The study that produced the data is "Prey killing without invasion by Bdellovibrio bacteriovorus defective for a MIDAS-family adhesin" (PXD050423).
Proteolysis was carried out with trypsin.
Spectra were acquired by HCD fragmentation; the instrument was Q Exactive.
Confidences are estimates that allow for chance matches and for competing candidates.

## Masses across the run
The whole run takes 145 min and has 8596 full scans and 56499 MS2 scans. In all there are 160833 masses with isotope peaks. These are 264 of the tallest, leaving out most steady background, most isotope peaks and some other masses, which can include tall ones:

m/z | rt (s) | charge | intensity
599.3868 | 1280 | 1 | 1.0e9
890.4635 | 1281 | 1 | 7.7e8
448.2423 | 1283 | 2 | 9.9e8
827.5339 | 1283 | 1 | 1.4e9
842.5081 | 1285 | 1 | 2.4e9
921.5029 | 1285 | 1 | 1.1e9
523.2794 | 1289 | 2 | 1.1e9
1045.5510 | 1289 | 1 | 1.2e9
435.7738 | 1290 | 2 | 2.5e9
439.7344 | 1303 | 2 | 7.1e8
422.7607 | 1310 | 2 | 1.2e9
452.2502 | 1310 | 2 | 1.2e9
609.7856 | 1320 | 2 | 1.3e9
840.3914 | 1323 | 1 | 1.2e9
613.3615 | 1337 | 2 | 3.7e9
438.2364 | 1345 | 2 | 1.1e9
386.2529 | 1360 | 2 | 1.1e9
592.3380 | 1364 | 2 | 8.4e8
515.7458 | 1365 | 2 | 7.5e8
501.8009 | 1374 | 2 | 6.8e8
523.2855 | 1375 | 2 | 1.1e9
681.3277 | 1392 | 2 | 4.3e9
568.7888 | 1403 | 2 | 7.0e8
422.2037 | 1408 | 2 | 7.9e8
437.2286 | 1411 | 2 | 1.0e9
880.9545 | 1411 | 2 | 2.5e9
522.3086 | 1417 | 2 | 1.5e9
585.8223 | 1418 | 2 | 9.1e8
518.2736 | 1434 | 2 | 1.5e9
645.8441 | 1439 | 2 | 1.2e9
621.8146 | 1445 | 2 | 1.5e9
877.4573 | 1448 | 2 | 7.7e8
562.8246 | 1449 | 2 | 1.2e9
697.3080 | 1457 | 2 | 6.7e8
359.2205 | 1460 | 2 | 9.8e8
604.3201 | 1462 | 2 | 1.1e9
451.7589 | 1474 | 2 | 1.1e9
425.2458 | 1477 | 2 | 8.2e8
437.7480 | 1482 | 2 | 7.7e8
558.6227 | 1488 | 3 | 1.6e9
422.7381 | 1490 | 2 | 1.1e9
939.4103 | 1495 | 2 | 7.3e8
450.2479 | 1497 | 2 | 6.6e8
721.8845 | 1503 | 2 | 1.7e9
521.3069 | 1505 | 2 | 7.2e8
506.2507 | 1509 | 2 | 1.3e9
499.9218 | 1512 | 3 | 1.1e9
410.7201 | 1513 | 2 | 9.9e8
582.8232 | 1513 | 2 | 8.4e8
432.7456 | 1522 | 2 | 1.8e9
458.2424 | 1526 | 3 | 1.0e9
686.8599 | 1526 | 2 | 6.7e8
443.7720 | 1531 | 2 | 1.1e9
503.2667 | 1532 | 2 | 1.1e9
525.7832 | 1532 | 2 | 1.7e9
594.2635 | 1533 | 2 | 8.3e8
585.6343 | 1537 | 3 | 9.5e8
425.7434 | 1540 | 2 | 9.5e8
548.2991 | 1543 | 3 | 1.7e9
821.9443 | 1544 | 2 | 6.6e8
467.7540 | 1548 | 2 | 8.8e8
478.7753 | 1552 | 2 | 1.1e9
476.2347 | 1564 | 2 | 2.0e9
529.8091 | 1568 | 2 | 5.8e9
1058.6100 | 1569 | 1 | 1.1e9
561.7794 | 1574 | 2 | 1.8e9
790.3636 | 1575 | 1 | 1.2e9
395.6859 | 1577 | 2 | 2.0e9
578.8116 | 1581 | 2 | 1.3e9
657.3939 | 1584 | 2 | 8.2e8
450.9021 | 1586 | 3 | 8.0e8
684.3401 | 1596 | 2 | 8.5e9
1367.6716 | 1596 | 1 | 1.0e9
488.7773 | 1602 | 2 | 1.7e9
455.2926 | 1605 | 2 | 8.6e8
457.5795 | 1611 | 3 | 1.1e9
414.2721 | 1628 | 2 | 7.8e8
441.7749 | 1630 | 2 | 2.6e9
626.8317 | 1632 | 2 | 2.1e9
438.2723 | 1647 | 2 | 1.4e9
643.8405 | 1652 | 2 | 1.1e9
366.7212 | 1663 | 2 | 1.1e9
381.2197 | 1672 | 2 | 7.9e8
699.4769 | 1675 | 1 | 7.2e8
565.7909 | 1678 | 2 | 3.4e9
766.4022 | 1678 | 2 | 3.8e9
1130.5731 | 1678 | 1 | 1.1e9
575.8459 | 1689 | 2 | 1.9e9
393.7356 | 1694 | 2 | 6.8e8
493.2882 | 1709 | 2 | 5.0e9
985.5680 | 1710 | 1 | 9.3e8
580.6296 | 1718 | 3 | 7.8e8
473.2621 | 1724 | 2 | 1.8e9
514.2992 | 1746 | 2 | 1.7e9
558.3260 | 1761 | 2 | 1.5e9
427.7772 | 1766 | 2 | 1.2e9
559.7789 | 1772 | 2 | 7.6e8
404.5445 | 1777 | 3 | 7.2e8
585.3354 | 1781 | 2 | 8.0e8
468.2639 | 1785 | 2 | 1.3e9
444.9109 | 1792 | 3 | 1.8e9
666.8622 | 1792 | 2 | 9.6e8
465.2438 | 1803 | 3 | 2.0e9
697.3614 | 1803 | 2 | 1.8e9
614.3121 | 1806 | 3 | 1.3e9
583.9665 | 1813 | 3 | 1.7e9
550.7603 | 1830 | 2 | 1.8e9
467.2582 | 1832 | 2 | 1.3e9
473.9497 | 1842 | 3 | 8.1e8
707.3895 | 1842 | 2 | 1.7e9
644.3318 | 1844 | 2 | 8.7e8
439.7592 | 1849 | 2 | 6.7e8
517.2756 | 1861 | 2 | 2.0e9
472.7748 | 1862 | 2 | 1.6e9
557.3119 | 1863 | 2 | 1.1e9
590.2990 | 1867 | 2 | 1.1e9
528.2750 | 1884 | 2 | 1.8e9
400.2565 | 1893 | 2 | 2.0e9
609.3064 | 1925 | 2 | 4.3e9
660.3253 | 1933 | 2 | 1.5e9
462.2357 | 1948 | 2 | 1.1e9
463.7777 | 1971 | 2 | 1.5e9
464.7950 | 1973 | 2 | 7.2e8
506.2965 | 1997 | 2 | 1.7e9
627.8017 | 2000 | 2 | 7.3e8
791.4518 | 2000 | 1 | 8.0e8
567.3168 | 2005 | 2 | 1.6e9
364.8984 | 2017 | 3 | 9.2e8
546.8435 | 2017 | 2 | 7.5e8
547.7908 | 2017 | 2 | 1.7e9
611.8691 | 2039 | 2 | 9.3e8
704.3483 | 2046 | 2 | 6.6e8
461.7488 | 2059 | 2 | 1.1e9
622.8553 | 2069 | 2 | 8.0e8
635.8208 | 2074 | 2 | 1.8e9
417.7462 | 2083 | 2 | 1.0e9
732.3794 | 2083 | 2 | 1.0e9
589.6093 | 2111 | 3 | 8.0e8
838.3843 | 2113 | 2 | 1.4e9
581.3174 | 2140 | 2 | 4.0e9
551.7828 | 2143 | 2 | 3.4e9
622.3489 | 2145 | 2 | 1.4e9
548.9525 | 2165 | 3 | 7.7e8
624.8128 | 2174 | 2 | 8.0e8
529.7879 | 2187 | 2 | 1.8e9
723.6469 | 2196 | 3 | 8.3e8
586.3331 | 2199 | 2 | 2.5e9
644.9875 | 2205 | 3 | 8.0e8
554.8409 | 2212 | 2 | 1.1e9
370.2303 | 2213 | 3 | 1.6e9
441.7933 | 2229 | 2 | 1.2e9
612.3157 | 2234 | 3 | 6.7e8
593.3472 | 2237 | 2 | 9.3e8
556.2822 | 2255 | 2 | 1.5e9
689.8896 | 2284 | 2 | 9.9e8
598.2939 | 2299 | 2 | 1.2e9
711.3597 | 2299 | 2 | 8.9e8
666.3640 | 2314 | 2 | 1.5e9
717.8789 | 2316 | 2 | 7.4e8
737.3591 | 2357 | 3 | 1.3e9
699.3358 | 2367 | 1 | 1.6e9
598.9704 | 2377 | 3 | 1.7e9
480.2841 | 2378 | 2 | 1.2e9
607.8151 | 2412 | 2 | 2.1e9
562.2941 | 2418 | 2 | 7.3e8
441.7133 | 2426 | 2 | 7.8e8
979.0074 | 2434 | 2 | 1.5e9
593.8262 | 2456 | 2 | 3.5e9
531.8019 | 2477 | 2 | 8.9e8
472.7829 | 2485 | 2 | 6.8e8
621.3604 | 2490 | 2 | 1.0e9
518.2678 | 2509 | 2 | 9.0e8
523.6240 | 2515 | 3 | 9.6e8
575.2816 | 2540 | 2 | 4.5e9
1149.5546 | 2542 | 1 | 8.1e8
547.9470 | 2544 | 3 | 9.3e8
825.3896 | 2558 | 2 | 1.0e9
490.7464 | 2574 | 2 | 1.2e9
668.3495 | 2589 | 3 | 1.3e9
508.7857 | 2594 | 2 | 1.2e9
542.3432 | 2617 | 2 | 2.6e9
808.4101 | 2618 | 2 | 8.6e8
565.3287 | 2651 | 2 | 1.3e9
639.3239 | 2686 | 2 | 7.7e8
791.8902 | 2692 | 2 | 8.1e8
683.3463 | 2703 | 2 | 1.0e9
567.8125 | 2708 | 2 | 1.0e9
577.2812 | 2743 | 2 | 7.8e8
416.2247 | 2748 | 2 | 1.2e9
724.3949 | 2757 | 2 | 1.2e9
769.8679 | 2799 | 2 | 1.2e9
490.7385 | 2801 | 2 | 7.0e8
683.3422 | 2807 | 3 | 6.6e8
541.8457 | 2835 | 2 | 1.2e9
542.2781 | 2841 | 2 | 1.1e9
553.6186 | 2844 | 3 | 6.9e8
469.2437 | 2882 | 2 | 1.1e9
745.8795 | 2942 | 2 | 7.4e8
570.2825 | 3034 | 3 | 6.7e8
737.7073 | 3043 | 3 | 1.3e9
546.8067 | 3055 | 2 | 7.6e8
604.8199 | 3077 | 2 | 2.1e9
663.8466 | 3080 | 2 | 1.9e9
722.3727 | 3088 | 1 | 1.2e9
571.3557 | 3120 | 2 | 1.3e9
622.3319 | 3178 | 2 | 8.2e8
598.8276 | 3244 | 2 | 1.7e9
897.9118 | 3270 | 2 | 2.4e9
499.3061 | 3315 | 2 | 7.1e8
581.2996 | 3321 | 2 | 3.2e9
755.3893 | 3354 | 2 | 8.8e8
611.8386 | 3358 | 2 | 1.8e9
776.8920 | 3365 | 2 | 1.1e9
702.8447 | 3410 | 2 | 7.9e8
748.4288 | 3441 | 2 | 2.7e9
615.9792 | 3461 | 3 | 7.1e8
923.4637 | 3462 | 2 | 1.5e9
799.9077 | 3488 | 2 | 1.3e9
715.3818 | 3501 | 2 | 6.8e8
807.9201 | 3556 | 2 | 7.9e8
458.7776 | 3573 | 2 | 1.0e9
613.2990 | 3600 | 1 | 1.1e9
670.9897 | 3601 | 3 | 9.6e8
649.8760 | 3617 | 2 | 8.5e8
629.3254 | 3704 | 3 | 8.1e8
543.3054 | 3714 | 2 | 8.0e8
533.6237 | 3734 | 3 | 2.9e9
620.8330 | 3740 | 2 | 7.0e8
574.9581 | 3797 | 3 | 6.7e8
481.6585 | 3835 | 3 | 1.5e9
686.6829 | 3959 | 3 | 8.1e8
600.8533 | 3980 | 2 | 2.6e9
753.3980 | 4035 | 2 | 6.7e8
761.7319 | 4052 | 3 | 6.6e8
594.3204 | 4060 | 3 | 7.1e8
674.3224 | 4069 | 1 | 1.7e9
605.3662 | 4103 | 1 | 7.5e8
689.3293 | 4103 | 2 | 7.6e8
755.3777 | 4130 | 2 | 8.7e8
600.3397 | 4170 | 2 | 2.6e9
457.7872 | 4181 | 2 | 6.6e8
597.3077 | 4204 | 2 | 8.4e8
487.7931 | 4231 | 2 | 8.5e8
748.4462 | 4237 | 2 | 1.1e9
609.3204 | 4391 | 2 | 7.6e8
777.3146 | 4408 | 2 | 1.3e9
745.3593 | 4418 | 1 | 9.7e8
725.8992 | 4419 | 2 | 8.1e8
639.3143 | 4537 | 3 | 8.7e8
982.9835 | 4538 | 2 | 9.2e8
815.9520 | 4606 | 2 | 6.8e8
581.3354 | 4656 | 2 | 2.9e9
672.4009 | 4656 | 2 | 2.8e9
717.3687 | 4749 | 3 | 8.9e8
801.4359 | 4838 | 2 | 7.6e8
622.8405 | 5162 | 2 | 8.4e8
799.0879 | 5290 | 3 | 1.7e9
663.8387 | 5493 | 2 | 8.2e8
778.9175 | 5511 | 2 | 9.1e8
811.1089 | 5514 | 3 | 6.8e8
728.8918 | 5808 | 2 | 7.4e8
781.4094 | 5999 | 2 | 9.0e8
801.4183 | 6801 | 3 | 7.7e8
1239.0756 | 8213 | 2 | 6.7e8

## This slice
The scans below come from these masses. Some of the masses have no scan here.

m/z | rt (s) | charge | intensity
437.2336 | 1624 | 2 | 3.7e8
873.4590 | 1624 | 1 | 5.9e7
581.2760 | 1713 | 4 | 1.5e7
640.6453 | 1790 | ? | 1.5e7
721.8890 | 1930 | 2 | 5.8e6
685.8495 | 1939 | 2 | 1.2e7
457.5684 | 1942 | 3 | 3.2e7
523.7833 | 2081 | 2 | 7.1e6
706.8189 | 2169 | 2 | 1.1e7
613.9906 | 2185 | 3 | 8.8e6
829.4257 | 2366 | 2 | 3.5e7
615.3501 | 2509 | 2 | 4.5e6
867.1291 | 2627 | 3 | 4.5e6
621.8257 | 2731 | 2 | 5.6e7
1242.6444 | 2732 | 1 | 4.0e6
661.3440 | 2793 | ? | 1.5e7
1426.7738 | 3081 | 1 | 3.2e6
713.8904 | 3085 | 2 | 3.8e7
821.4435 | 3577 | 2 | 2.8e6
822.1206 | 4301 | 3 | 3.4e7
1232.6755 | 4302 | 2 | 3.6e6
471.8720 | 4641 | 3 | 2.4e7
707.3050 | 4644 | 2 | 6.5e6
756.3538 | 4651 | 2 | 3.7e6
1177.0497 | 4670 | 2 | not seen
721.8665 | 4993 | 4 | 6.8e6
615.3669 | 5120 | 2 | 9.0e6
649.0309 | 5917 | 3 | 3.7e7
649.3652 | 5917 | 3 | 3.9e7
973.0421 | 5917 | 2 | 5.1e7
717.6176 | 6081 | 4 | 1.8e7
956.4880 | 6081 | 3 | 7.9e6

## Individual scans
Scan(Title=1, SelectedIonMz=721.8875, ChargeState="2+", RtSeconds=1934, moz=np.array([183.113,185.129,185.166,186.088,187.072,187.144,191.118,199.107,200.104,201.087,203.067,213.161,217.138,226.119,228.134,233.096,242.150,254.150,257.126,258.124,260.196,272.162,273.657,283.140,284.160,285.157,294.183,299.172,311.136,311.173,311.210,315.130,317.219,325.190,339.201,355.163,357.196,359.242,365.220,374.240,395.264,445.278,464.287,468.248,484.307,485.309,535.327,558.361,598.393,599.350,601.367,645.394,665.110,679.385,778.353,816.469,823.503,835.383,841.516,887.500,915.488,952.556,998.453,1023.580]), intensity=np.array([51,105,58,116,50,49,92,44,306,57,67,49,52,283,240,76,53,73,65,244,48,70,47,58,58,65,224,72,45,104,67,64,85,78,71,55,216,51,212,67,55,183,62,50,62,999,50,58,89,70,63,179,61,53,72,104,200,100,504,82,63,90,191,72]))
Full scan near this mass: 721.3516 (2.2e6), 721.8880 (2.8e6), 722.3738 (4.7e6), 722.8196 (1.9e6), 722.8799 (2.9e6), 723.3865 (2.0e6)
Candidate: GAVGAAEAAM(ox)IPAGLK
Confidence: confident
Annotated peaks: 260.196 -> y2; 317.219 -> y3; 485.309 -> y5; 598.393 -> y6; 816.469 -> y8; 887.500 -> y9; 228.134 -> b3; 285.157 -> b4; 823.503 -> y9-CH4SO; 1023.580 -> y11-CH4SO; 200.104 -> int GAA; 226.119 -> int PAG; 242.150 -> int AGL; 299.172 -> int AVGA; 339.201 -> int IPAG

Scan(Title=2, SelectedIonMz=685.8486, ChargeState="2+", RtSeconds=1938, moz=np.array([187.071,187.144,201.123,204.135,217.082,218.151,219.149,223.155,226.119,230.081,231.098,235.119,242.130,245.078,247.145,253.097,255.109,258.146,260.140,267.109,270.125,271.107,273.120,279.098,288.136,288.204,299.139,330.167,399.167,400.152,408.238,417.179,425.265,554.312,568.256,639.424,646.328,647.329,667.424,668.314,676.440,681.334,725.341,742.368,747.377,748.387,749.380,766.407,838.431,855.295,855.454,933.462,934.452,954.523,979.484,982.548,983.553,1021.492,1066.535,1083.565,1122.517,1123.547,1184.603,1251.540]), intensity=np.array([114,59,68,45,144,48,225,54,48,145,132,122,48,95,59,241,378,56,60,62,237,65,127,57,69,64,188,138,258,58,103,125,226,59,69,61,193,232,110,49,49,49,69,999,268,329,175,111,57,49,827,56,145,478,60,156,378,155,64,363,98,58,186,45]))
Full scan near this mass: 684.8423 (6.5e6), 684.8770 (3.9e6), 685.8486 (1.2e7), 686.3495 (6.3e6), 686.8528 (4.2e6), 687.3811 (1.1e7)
Candidate: WTEVIGMEHIR
Confidence: confident
Annotated peaks: 288.204 -> y2; 425.265 -> y3; 554.312 -> y4; 742.368 -> y6; 855.454 -> y7; 954.523 -> y8; 1083.565 -> y9; 1184.603 -> y10; 288.136 -> b2; 417.179 -> b3; 408.238 -> y3-NH3; 668.314 -> y5-NH3; 725.341 -> y6-NH3; 838.431 -> y7-NH3; 1066.535 -> y9-NH3; 270.125 -> b2-H2O; 399.167 -> b3-H2O; 260.140 -> a2; 231.098 -> int TE; 267.109 -> int EH; 330.167 -> int TEV

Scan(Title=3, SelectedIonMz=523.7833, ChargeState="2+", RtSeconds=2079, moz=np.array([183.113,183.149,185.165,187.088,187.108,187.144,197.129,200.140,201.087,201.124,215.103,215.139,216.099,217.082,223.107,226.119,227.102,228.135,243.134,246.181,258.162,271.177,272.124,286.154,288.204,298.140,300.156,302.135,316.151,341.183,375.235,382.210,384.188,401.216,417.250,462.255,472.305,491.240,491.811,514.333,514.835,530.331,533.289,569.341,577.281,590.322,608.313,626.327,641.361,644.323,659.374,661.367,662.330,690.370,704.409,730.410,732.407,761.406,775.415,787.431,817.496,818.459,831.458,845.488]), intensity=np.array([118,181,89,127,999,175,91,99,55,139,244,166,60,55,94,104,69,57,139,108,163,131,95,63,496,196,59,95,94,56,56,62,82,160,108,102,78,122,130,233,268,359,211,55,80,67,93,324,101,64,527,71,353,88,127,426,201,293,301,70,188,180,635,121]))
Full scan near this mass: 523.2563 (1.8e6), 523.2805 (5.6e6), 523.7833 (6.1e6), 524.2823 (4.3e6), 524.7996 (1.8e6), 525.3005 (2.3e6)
Candidate: DVTAEIEIR isolated at M+1
Confidence: confident
Annotated peaks: 288.204 -> y2; 417.250 -> y3; 530.331 -> y4; 659.374 -> y5; 730.410 -> y6; 831.458 -> y7; 215.103 -> b2; 316.151 -> b3; 271.177 -> y2-NH3; 641.361 -> y5-H2O; 298.140 -> b3-H2O; 187.108 -> a2; 302.135 -> int TAE

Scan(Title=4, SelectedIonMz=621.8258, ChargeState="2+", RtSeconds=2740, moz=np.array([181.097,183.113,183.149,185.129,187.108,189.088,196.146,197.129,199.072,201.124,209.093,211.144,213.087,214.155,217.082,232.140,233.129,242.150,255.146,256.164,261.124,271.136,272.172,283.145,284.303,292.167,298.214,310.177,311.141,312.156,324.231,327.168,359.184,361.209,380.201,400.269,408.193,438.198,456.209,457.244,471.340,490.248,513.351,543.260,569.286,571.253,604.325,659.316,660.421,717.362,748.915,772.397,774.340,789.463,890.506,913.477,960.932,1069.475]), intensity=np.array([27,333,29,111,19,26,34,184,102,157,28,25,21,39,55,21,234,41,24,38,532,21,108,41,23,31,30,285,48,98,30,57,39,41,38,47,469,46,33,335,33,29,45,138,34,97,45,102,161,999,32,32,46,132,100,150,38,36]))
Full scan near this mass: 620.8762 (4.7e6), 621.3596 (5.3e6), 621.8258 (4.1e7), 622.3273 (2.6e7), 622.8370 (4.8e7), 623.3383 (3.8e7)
Candidate: LSEPVPYFYK
Confidence: confident
Annotated peaks: 310.177 -> y2; 457.244 -> y3; 717.362 -> y5; 359.184 -> y5++; 913.477 -> y7; 201.124 -> b2; 292.167 -> y2-H2O; 183.113 -> b2-H2O; 312.156 -> b3-H2O; 408.193 -> int PYF; 571.253 -> int PYFY

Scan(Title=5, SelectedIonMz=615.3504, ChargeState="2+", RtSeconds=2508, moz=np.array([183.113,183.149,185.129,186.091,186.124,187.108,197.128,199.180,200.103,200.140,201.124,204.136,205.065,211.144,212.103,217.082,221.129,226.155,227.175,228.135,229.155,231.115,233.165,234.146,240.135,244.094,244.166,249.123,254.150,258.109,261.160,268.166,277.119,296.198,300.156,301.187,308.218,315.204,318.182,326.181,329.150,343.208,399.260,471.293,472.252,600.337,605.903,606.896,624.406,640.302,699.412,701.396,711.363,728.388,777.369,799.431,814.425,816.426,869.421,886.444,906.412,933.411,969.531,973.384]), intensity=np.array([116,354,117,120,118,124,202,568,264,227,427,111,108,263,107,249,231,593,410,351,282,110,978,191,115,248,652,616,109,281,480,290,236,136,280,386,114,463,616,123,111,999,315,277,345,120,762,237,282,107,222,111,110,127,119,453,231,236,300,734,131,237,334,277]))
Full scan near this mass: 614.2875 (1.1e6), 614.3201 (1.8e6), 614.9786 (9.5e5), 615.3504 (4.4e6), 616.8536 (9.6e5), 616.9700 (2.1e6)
Candidate: LFGLAQEGVAPK
Confidence: confident
Annotated peaks: 244.166 -> y2; 315.204 -> y3; 471.293 -> y5; 600.337 -> y6; 728.388 -> y7; 799.431 -> y8; 969.531 -> y10; 261.160 -> b2; 318.182 -> b3; 816.426 -> b8; 226.155 -> y2-H2O; 711.363 -> y7-NH3; 233.165 -> a2; 228.135 -> int GVA; 268.166 -> int VAP

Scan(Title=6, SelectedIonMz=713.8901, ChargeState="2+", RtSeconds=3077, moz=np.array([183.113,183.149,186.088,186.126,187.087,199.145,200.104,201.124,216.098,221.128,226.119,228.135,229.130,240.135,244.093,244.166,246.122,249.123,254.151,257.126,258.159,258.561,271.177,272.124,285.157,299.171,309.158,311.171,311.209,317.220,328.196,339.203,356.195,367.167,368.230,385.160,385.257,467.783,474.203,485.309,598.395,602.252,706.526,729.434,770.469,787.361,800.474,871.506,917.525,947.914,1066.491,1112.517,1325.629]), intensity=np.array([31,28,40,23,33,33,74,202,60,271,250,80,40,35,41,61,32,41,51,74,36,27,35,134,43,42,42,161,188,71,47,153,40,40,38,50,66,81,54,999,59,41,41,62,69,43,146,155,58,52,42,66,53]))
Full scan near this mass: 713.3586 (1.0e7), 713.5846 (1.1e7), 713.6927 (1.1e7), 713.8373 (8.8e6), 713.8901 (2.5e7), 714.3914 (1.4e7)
Relative to scan 1, this peptide measures about 15.99 Da lighter. The peaks in common include scan 1's b3, b4, y3, y5 and y6. Shifted by that mass: scan 1's y8 to 800.474, y9 to 871.506.
Candidate: GAVGAAEAAMIPAGLK
Confidence: confident
Annotated peaks: 317.220 -> y3; 485.309 -> y5; 598.395 -> y6; 729.434 -> y7; 800.474 -> y8; 871.506 -> y9; 228.135 -> b3; 285.157 -> b4; 356.195 -> b5; 328.196 -> a5; 200.104 -> int GAA; 226.119 -> int PAG; 272.124 -> int AAE; 299.171 -> int AVGA; 339.203 -> int IPAG

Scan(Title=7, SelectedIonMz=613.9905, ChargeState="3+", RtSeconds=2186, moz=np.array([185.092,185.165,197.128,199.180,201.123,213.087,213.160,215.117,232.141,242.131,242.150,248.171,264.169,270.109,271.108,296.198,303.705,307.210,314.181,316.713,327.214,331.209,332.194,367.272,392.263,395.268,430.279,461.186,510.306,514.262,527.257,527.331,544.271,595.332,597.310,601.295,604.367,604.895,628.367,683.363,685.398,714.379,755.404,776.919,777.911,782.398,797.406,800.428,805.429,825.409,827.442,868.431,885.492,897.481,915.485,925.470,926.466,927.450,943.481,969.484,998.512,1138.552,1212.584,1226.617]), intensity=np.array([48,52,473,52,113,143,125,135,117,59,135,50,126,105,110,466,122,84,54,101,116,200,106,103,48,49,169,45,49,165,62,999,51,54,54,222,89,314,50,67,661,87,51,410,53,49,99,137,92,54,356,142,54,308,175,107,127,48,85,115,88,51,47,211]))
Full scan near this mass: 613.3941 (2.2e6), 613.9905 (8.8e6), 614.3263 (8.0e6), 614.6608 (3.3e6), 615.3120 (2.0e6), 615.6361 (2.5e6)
Candidate: WTGLRPMTPDGTPVVGR
Confidence: confident
Annotated peaks: 232.141 -> y2; 331.209 -> y3; 430.279 -> y4; 527.331 -> y5; 264.169 -> y5++; 685.398 -> y7; 800.428 -> y8; 897.481 -> y9; 1226.617 -> y12; 776.919 -> y15++; 827.442 -> y16++; 943.481 -> b8; 1212.584 -> b11; 215.117 -> y2-NH3; 314.181 -> y3-NH3; 510.306 -> y5-NH3; 597.310 -> b5-NH3; 825.409 -> b7-NH3; 925.470 -> b8-H2O; 915.485 -> a8; 185.092 -> int PD-CO; 197.128 -> int PV; 213.087 -> int PD; 270.109 -> int PDG; 296.198 -> int PVV; 327.214 -> int GLR

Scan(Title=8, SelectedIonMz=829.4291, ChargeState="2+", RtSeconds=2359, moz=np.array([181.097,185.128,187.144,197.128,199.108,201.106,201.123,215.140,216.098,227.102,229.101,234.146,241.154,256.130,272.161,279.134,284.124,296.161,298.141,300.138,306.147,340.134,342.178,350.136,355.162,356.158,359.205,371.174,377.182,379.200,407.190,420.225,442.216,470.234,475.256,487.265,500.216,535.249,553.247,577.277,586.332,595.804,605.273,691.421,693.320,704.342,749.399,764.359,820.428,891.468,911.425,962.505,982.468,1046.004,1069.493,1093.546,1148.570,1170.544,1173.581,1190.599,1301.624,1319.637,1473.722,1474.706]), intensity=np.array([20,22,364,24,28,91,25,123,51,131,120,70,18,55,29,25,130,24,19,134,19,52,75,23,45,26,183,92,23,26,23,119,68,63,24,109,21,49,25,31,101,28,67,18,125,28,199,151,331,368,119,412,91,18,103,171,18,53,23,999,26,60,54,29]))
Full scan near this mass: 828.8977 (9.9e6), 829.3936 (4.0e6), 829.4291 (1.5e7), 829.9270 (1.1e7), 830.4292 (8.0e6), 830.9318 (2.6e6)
Candidate: ALGPEPMAAAYVQPSR
Confidence: fairly confident
Annotated peaks: 359.205 -> y3; 487.265 -> y4; 586.332 -> y5; 749.399 -> y6; 820.428 -> y7; 891.468 -> y8; 962.505 -> y9; 1093.546 -> y10; 1190.599 -> y11; 595.804 -> y11++; 1319.637 -> y12; 1473.722 -> y14; 185.128 -> b2; 342.178 -> y3-NH3; 470.234 -> y4-NH3; 1173.581 -> y11-NH3; 1301.624 -> y12-H2O; 199.108 -> int PE-CO; 201.106 -> int PM-CO; 227.102 -> int PE; 229.101 -> int PM; 284.124 -> int GPE; 300.138 -> int PMA; 306.147 -> int AAY; 371.174 -> int PMAA; 377.182 -> int AAAY; 605.273 -> int PMAAAY

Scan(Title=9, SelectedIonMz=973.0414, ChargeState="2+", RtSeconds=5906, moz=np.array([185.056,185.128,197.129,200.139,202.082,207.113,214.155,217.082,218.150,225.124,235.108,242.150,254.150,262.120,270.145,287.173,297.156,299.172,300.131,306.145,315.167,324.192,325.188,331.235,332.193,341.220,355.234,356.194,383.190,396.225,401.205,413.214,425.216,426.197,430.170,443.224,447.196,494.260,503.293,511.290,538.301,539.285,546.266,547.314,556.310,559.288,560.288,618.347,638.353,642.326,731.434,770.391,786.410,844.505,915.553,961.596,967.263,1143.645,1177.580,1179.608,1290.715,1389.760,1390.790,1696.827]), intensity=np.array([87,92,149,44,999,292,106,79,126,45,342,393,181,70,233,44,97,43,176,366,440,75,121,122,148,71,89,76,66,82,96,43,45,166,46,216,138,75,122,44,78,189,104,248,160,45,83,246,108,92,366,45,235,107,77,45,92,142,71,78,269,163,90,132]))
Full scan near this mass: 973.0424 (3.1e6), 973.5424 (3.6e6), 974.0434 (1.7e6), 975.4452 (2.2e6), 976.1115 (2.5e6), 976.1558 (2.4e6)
Candidate: SNIQLVFNNAILASEIAK
Confidence: confident
Annotated peaks: 218.150 -> y2; 331.235 -> y3; 547.314 -> y5; 618.347 -> y6; 731.434 -> y7; 844.505 -> y8; 915.553 -> y9; 1143.645 -> y11; 1290.715 -> y12; 1389.760 -> y13; 202.082 -> b2; 315.167 -> b3; 443.224 -> b4; 556.310 -> b5; 200.139 -> y2-H2O; 185.056 -> b2-NH3; 297.156 -> b3-H2O; 425.216 -> b4-H2O; 426.197 -> b4-NH3; 538.301 -> b5-H2O; 539.285 -> b5-NH3; 638.353 -> b6-NH3; 287.173 -> a3; 185.128 -> int AI; 214.155 -> int IQ-CO; 217.082 -> int SE; 242.150 -> int IQ; 262.120 -> int FN; 299.172 -> int NAI; 300.131 -> int NNA; 341.220 -> int QLV; 355.234 -> int IQL; 356.194 -> int NIQ; 401.205 -> int LASE; 413.214 -> int NNAI; 447.196 -> int FNNA

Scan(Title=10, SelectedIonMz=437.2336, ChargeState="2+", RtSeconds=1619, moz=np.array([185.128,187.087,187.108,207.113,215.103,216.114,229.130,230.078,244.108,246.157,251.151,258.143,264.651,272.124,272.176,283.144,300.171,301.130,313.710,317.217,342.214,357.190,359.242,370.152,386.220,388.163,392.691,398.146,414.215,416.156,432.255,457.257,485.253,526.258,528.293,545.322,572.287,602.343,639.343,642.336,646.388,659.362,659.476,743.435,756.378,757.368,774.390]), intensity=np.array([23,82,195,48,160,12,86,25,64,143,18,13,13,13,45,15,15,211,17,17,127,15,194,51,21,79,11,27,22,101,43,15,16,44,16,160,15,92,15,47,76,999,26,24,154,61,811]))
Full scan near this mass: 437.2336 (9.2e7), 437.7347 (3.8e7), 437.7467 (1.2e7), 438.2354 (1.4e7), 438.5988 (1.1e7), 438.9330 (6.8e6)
Candidate: VDGGWLAR
Confidence: confident
Annotated peaks: 246.157 -> y2; 359.242 -> y3; 545.322 -> y4; 602.343 -> y5; 659.362 -> y6; 774.390 -> y7; 215.103 -> b2; 272.124 -> b3; 229.130 -> y2-NH3; 342.214 -> y3-NH3; 528.293 -> y4-NH3; 264.651 -> y4-NH3++; 642.336 -> y6-NH3; 756.378 -> y7-H2O; 757.368 -> y7-NH3; 187.108 -> a2; 185.128 -> int LA; 216.114 -> int GW-CO; 230.078 -> int DGG; 244.108 -> int GW; 272.176 -> int WL-CO; 300.171 -> int WL; 301.130 -> int GGW; 357.190 -> int GWL; 414.215 -> int GGWL; 416.156 -> int DGGW

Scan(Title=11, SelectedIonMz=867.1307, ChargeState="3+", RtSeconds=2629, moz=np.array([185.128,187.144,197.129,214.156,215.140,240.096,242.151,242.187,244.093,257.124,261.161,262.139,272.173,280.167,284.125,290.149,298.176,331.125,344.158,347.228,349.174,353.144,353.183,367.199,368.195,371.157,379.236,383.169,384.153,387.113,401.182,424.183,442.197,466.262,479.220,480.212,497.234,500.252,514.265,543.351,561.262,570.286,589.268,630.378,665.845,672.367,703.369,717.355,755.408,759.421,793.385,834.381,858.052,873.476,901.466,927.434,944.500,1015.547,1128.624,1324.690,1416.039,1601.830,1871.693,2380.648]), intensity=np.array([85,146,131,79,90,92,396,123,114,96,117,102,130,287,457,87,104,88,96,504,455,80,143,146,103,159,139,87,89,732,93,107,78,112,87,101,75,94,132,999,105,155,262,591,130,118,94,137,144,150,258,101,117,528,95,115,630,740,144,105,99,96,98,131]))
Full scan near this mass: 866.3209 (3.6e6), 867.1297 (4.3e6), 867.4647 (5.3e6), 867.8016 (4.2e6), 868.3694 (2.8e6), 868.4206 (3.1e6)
Candidate: GSQQLQLKPGESAFIAANESPVTVK
Confidence: confident
Annotated peaks: 347.228 -> y3; 543.351 -> y5; 630.378 -> y6; 759.421 -> y7; 873.476 -> y8; 944.500 -> y9; 1015.547 -> y10; 1128.624 -> y11; 401.182 -> b4; 514.265 -> b5; 755.408 -> b7; 1324.690 -> b13; 215.140 -> y4-NH3++; 1601.830 -> y16-H2O; 383.169 -> b4-H2O; 384.153 -> b4-NH3; 497.234 -> b5-NH3; 185.128 -> int IA; 197.129 -> int PV; 214.156 -> int QL-CO; 242.151 -> int QL; 242.187 -> int LK; 244.093 -> int NE; 257.124 -> int QQ; 261.161 -> int FI; 280.167 -> int PVT-H2O; 284.125 -> int PGE; 298.176 -> int PVT; 331.125 -> int NES; 344.158 -> int SQQ; 371.157 -> int PGES; 442.197 -> int PGESA

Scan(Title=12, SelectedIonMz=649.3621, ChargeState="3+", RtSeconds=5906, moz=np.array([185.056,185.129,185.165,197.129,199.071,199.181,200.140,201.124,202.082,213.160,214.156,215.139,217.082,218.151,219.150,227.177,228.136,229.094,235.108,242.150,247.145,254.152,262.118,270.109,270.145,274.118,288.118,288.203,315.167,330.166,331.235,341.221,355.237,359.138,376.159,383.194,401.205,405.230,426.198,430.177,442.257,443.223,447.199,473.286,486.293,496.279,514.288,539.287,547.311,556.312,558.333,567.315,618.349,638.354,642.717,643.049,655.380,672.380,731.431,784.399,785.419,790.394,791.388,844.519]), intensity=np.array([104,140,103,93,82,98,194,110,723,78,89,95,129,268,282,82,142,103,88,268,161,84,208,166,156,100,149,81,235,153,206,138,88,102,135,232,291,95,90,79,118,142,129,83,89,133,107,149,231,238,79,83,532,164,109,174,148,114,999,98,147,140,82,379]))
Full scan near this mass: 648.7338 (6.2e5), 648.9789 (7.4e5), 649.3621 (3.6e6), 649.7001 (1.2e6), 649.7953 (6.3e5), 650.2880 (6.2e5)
Candidate: SNIQLVFNNAILASEIAK isolated at M+1
Confidence: tentative
Other contenders: SNIQLVFN(deam)NAILASEIAK [doubtful]; SNIQLVFNN(deam)AILASEIAK [doubtful]
The 1 Da shift has two readings: isotope or deamidation.
Annotated peaks for the first candidate: 218.151 -> y2; 331.235 -> y3; 547.311 -> y5; 618.349 -> y6; 731.431 -> y7; 844.519 -> y8; 202.082 -> b2; 315.167 -> b3; 443.223 -> b4; 556.312 -> b5; 655.380 -> b6; 200.140 -> y2-H2O; 201.124 -> y2-NH3; 185.056 -> b2-NH3; 426.198 -> b4-NH3; 539.287 -> b5-NH3; 638.354 -> b6-NH3; 785.419 -> b7-NH3; 185.129 -> int AI; 185.165 -> int LV-CO; 199.071 -> int SE-H2O; 199.181 -> int IL-CO; 213.160 -> int LV; 214.156 -> int IQ-CO; 217.082 -> int SE; 219.150 -> int VF-CO; 227.177 -> int IL; 228.136 -> int NI; 229.094 -> int NN; 242.150 -> int IQ; 247.145 -> int VF; 262.118 -> int FN; 270.109 -> int ASE-H2O; 288.118 -> int ASE; 330.166 -> int SEI; 341.221 -> int QLV; 355.237 -> int IQL; 401.205 -> int LASE; 447.199 -> int FNNA

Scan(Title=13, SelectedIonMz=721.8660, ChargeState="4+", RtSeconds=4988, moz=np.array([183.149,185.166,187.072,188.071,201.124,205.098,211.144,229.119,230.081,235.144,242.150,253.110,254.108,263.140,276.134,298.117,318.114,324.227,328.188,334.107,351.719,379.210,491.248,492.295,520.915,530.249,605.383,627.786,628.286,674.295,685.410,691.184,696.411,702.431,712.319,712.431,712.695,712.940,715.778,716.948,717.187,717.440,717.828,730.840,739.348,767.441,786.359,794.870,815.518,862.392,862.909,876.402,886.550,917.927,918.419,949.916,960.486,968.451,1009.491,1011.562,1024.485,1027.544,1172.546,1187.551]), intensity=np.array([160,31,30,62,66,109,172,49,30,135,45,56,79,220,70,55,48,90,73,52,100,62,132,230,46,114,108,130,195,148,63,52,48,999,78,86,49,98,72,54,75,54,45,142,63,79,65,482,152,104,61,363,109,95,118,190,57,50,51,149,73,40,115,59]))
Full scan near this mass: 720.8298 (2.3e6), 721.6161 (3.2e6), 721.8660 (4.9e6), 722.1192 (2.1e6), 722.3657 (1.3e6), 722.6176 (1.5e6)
Candidate: GPLNNPADRDHC(cam)IQYM(ox)VAIPLLFGR isolated at M+1
Confidence: confident
Annotated peaks: 379.210 -> y3; 492.295 -> y4; 605.383 -> y5; 702.431 -> y6; 351.719 -> y6++; 815.518 -> y7; 886.550 -> y8; 1187.551 -> b11; 674.295 -> b12++; 730.840 -> b13++; 794.870 -> b14++; 530.249 -> b14+++; 876.402 -> b15++; 949.916 -> b16++; 685.410 -> y6-NH3; 786.359 -> b14-NH3++; 183.149 -> int PL-CO; 187.072 -> int AD; 205.098 -> int FG; 211.144 -> int PL; 242.150 -> int IQ; 324.227 -> int IPL

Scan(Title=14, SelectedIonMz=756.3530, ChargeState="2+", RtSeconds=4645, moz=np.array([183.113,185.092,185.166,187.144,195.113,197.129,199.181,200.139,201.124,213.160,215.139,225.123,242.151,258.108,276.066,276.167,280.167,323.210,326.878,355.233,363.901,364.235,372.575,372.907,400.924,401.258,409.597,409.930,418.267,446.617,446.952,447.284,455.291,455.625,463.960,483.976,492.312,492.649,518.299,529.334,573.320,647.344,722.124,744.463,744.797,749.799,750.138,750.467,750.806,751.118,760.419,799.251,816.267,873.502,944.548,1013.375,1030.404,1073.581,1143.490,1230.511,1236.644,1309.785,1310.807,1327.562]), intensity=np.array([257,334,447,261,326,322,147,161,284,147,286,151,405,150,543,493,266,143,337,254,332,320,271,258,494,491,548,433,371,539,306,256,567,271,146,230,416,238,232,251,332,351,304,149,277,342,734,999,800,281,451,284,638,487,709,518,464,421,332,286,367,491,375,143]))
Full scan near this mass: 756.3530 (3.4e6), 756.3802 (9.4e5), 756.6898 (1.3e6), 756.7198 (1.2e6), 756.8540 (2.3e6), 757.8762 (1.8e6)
Candidate: DC(cam)YEALLELETR
Confidence: fairly confident
Annotated peaks: 276.167 -> y2; 518.299 -> y4; 647.344 -> y5; 760.419 -> y6; 873.502 -> y7; 944.548 -> y8; 1073.581 -> y9; 1236.644 -> y10; 276.066 -> b2

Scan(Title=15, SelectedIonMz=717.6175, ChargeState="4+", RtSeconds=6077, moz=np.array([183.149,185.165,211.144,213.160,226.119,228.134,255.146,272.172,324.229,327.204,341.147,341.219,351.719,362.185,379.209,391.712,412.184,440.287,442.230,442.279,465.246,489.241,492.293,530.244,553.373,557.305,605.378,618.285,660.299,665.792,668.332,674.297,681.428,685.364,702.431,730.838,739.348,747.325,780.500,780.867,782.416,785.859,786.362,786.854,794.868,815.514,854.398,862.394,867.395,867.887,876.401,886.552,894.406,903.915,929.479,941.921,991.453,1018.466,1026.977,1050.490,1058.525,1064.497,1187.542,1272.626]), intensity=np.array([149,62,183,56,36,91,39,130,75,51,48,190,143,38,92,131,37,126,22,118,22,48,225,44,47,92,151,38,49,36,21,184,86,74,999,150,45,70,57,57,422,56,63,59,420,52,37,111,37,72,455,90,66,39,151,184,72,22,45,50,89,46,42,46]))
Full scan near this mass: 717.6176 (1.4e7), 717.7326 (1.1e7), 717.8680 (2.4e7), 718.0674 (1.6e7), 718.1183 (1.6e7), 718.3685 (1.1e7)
Candidate: GPLNNPADRDHC(cam)IQYMVAIPLLFGR
Confidence: confident
Annotated peaks: 379.209 -> y3; 492.293 -> y4; 605.378 -> y5; 702.431 -> y6; 351.719 -> y6++; 815.514 -> y7; 886.552 -> y8; 1050.490 -> b10; 674.297 -> b12++; 730.838 -> b13++; 794.868 -> b14++; 530.244 -> b14+++; 876.401 -> b15++; 941.921 -> b16++; 991.453 -> b17++; 1026.977 -> b18++; 362.185 -> y3-NH3; 785.859 -> b14-H2O++; 786.362 -> b14-NH3++; 867.395 -> b15-H2O++; 867.887 -> b15-NH3++; 1018.466 -> b18-NH3++; 183.149 -> int PL-CO; 211.144 -> int PL; 228.134 -> int LN; 324.229 -> int IPL
Likely co-fragmented peptide: IVQVIGAVVDVEFPQDAVPR/3 at m/z 717.73, with 213.160 -> b2; 272.172 -> y2; 341.219 -> b3; 440.287 -> b4; 442.279 -> y4; 553.373 -> b5; 557.305 -> y5; 681.428 -> b7; 685.364 -> y6; 780.500 -> b8; 782.416 -> y7; 929.479 -> y8; 1058.525 -> y9; 1272.626 -> y11

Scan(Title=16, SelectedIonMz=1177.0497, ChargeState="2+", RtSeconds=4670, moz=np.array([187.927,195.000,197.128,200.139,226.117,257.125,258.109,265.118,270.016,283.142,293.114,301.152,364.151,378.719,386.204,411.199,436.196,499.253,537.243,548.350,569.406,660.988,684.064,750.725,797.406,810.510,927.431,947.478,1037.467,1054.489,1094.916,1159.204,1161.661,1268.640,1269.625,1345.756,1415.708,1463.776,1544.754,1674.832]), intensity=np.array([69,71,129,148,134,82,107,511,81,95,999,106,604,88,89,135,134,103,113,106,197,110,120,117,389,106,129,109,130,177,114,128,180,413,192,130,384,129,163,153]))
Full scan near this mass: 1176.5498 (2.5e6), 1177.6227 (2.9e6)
Candidate: YEAAKDEEFTLQEFLTTC(cam)R isolated at M+2
Confidence: confident
Annotated peaks: 436.196 -> y3; 537.243 -> y4; 797.406 -> y6; 1054.489 -> y8; 1268.640 -> y10; 1415.708 -> y11; 1544.754 -> y12; 293.114 -> b2; 364.151 -> b3; 1037.467 -> y8-NH3; 265.118 -> a2; 200.139 -> int AK; 258.109 -> int QE; 386.204 -> int AAKD

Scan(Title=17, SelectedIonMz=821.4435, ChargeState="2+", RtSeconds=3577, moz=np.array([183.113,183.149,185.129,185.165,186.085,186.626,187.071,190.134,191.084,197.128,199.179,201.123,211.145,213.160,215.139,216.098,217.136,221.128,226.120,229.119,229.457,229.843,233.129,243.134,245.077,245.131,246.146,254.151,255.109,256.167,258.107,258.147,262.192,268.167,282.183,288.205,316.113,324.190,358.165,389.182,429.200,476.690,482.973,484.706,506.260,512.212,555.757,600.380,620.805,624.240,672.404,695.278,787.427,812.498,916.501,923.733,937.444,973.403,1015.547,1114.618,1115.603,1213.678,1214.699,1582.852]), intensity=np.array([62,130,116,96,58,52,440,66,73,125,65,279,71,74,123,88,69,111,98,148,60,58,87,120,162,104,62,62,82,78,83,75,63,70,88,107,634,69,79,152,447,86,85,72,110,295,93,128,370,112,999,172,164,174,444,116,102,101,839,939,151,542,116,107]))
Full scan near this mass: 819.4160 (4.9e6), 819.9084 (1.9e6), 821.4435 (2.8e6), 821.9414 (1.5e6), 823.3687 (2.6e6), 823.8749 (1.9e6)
Candidate: ADEIVVVEDGVIVER
Confidence: confident
Annotated peaks: 672.404 -> y6; 787.427 -> y7; 1015.547 -> y9; 1114.618 -> y10; 1213.678 -> y11; 187.071 -> b2; 316.113 -> b3; 429.200 -> b4; 185.165 -> int IV-CO; 201.123 -> int VE-CO; 213.160 -> int IV; 215.139 -> int EI-CO; 229.119 -> int VE; 243.134 -> int EI; 245.077 -> int DE

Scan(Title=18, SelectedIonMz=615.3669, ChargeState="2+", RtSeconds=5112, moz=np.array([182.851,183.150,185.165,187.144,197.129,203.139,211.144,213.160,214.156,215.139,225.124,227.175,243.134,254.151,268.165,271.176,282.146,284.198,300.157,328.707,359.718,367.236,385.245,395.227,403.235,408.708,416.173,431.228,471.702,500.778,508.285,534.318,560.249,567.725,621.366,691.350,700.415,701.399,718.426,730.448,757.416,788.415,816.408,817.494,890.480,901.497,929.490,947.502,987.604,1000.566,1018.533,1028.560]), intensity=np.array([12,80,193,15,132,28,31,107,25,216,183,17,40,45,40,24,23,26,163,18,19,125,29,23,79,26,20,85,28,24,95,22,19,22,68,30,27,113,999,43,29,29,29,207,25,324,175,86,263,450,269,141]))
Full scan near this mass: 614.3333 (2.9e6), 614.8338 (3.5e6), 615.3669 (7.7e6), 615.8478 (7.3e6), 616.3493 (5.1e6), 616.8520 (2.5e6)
Candidate: ELGLVPLGYLR
Confidence: confident
Annotated peaks: 508.285 -> y4; 621.366 -> y5; 718.426 -> y6; 359.718 -> y6++; 817.494 -> y7; 987.604 -> y9; 243.134 -> b2; 300.157 -> b3; 271.176 -> y2-NH3; 701.399 -> y6-NH3; 225.124 -> b2-H2O; 282.146 -> b3-H2O; 395.227 -> b4-H2O; 215.139 -> a2; 183.150 -> int PL-CO; 185.165 -> int LV-CO; 197.129 -> int VP; 211.144 -> int PL; 213.160 -> int LV; 268.165 -> int PLG; 284.198 -> int LGL; 367.236 -> int GLVP; 431.228 -> int PLGY

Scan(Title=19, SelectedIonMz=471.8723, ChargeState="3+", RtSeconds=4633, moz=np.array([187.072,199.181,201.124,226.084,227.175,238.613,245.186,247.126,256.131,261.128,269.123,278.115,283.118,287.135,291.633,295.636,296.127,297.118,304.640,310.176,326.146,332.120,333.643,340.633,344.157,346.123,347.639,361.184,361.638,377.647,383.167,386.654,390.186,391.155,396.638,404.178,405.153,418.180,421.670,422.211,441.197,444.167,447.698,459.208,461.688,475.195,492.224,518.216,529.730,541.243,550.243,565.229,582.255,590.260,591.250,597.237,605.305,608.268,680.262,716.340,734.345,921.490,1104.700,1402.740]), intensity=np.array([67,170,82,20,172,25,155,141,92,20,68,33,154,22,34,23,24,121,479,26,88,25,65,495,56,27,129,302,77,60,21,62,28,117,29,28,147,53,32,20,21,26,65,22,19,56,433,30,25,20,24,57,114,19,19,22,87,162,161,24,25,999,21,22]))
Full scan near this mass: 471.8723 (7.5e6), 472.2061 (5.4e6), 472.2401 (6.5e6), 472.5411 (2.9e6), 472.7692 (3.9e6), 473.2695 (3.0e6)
Candidate: DAQVLDELMGER with a calcium ion in place of two protons (+37.947 Da); the site is not settled
Confidence: fairly confident
Annotated peaks: 361.184 -> y3; 492.224 -> y4; 605.305 -> y5; 734.345 -> y6; 444.167 -> y7++; 550.243 -> y9++; 187.072 -> b2; 680.262 -> b6; 344.157 -> y3-NH3; 475.195 -> y4-NH3; 716.340 -> y6-H2O; 541.243 -> y9-H2O++; 297.118 -> b3-H2O; 287.135 -> a3

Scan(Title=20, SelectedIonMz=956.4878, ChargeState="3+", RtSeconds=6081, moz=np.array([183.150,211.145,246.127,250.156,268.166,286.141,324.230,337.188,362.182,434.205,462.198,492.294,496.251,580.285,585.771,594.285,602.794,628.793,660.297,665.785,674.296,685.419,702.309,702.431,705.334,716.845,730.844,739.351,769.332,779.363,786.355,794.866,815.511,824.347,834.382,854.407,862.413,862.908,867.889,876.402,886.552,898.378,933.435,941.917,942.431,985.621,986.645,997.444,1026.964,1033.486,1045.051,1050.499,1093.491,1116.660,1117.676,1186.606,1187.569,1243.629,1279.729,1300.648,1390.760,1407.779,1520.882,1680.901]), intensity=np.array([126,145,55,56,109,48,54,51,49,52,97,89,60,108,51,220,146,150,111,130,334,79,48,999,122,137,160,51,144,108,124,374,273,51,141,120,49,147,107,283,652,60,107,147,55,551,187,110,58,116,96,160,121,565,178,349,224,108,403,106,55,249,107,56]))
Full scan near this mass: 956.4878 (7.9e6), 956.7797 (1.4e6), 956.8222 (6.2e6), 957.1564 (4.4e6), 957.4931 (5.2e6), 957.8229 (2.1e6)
Same neutral mass as scan 15, in a different charge state and at about the same time. Shared peaks include scan 15's b14++, b15++, b16++, b18++, y4, y6, y7 and y8.
Candidate: GPLNNPADRDHC(cam)IQYMVAIPLLFGR
Confidence: confident
Annotated peaks: 492.294 -> y4; 702.431 -> y6; 815.511 -> y7; 886.552 -> y8; 985.621 -> y9; 1116.660 -> y10; 1279.729 -> y11; 1407.779 -> y12; 1520.882 -> y13; 1680.901 -> y14; 1045.051 -> y17++; 1186.606 -> y20++; 1243.629 -> y21++; 1300.648 -> y22++; 268.166 -> b3; 496.251 -> b5; 779.363 -> b8; 1050.499 -> b10; 1187.569 -> b11; 594.285 -> b11++; 674.296 -> b12++; 730.844 -> b13++; 794.866 -> b14++; 876.402 -> b15++; 941.917 -> b16++; 1026.964 -> b18++; 362.182 -> y3-NH3; 1390.760 -> y12-NH3; 250.156 -> b3-H2O; 1033.486 -> b10-NH3; 585.771 -> b11-NH3++; 665.785 -> b12-NH3++; 786.355 -> b14-NH3++; 867.889 -> b15-NH3++; 183.150 -> int PL-CO; 211.145 -> int PL; 324.230 -> int IPL

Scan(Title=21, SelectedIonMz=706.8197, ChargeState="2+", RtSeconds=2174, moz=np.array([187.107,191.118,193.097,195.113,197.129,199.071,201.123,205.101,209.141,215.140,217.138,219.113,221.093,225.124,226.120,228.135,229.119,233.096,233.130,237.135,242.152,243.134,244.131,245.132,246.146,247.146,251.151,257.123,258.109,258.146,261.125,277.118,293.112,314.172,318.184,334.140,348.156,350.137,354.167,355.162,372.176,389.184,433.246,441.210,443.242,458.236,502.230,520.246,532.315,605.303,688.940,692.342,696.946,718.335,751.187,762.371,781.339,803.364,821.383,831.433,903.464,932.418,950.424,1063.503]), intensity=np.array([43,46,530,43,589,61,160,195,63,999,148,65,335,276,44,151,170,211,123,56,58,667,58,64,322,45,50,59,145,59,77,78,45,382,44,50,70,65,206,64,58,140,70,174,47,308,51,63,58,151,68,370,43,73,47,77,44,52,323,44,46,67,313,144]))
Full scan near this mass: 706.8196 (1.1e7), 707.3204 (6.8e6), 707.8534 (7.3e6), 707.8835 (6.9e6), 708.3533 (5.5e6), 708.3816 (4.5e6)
Candidate: GYELEESFPADR
Confidence: confident
Annotated peaks: 458.236 -> y4; 605.303 -> y5; 692.342 -> y6; 821.383 -> y7; 950.424 -> y8; 1063.503 -> y9; 221.093 -> b2; 350.137 -> b3; 441.210 -> y4-NH3; 803.364 -> y7-H2O; 932.418 -> y8-H2O; 193.097 -> a2; 354.167 -> int ELE-H2O; 372.176 -> int ELE

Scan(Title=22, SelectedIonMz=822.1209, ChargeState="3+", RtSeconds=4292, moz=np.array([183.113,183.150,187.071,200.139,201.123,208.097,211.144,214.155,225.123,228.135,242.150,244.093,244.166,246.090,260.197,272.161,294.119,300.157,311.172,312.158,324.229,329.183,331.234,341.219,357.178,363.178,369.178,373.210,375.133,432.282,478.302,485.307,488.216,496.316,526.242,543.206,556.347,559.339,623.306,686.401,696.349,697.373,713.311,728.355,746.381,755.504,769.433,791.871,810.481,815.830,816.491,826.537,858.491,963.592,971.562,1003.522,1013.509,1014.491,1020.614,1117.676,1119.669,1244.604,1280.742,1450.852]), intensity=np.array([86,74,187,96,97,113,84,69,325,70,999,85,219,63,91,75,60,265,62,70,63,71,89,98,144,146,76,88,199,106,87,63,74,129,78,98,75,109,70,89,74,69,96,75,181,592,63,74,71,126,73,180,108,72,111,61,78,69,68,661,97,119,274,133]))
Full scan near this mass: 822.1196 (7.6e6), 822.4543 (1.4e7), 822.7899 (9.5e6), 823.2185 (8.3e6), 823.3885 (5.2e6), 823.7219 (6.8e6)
Candidate: IQVTGSEGELGIYPGHAPLLTAIK
Confidence: confident
Annotated peaks: 260.197 -> y2; 331.234 -> y3; 432.282 -> y4; 755.504 -> y7; 826.537 -> y8; 963.592 -> y9; 1020.614 -> y10; 1117.676 -> y11; 559.339 -> y11++; 1280.742 -> y12; 1450.852 -> y14; 242.150 -> b2; 341.219 -> b3; 1003.522 -> y20-NH3++; 225.123 -> b2-NH3; 214.155 -> a2; 183.113 -> int VT-H2O; 183.150 -> int PL-CO; 187.071 -> int EG; 200.139 -> int QV-CO; 201.123 -> int VT; 211.144 -> int PL; 228.135 -> int QV; 300.157 -> int GEL; 311.172 -> int QVT-H2O; 324.229 -> int PLL; 329.183 -> int QVT; 357.178 -> int GELG; 363.178 -> int PGHA; 496.316 -> int PLLTA

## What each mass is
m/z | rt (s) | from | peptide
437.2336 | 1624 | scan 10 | VDGGWLAR
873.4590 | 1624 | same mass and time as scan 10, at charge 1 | VDGGWLAR
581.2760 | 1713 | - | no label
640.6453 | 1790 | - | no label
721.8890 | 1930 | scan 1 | GAVGAAEAAM(ox)IPAGLK
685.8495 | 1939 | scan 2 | WTEVIGMEHIR
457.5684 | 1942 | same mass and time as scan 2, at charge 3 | WTEVIGMEHIR
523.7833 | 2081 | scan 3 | DVTAEIEIR isolated at M+1
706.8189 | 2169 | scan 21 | GYELEESFPADR
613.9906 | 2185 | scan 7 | WTGLRPMTPDGTPVVGR
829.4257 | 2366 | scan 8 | ALGPEPMAAAYVQPSR
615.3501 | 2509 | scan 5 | LFGLAQEGVAPK
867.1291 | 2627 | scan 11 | GSQQLQLKPGESAFIAANESPVTVK
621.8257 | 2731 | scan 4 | LSEPVPYFYK
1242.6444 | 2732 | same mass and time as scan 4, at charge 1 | LSEPVPYFYK
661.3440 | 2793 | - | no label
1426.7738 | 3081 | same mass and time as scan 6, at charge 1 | GAVGAAEAAMIPAGLK
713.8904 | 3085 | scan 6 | GAVGAAEAAMIPAGLK
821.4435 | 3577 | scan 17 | ADEIVVVEDGVIVER
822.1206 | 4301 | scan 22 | IQVTGSEGELGIYPGHAPLLTAIK
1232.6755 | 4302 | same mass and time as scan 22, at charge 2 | IQVTGSEGELGIYPGHAPLLTAIK
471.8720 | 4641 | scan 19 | DAQVLDELMGER and a calcium ion in place of two protons (+37.947 Da), position not fixed by the fragments
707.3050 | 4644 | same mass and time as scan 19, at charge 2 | DAQVLDELMGER and a calcium ion in place of two protons (+37.947 Da), position not fixed by the fragments
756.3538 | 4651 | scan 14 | DC(cam)YEALLELETR
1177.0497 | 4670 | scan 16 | YEAAKDEEFTLQEFLTTC(cam)R isolated at M+2
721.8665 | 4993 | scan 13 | GPLNNPADRDHC(cam)IQYM(ox)VAIPLLFGR isolated at M+1
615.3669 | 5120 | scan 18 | ELGLVPLGYLR
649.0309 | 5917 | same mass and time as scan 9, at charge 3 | SNIQLVFNNAILASEIAK
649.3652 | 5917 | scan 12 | SNIQLVFNNAILASEIAK isolated at M+1 (uncertain)
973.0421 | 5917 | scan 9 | SNIQLVFNNAILASEIAK
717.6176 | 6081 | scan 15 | GPLNNPADRDHC(cam)IQYMVAIPLLFGR
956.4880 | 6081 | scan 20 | GPLNNPADRDHC(cam)IQYMVAIPLLFGR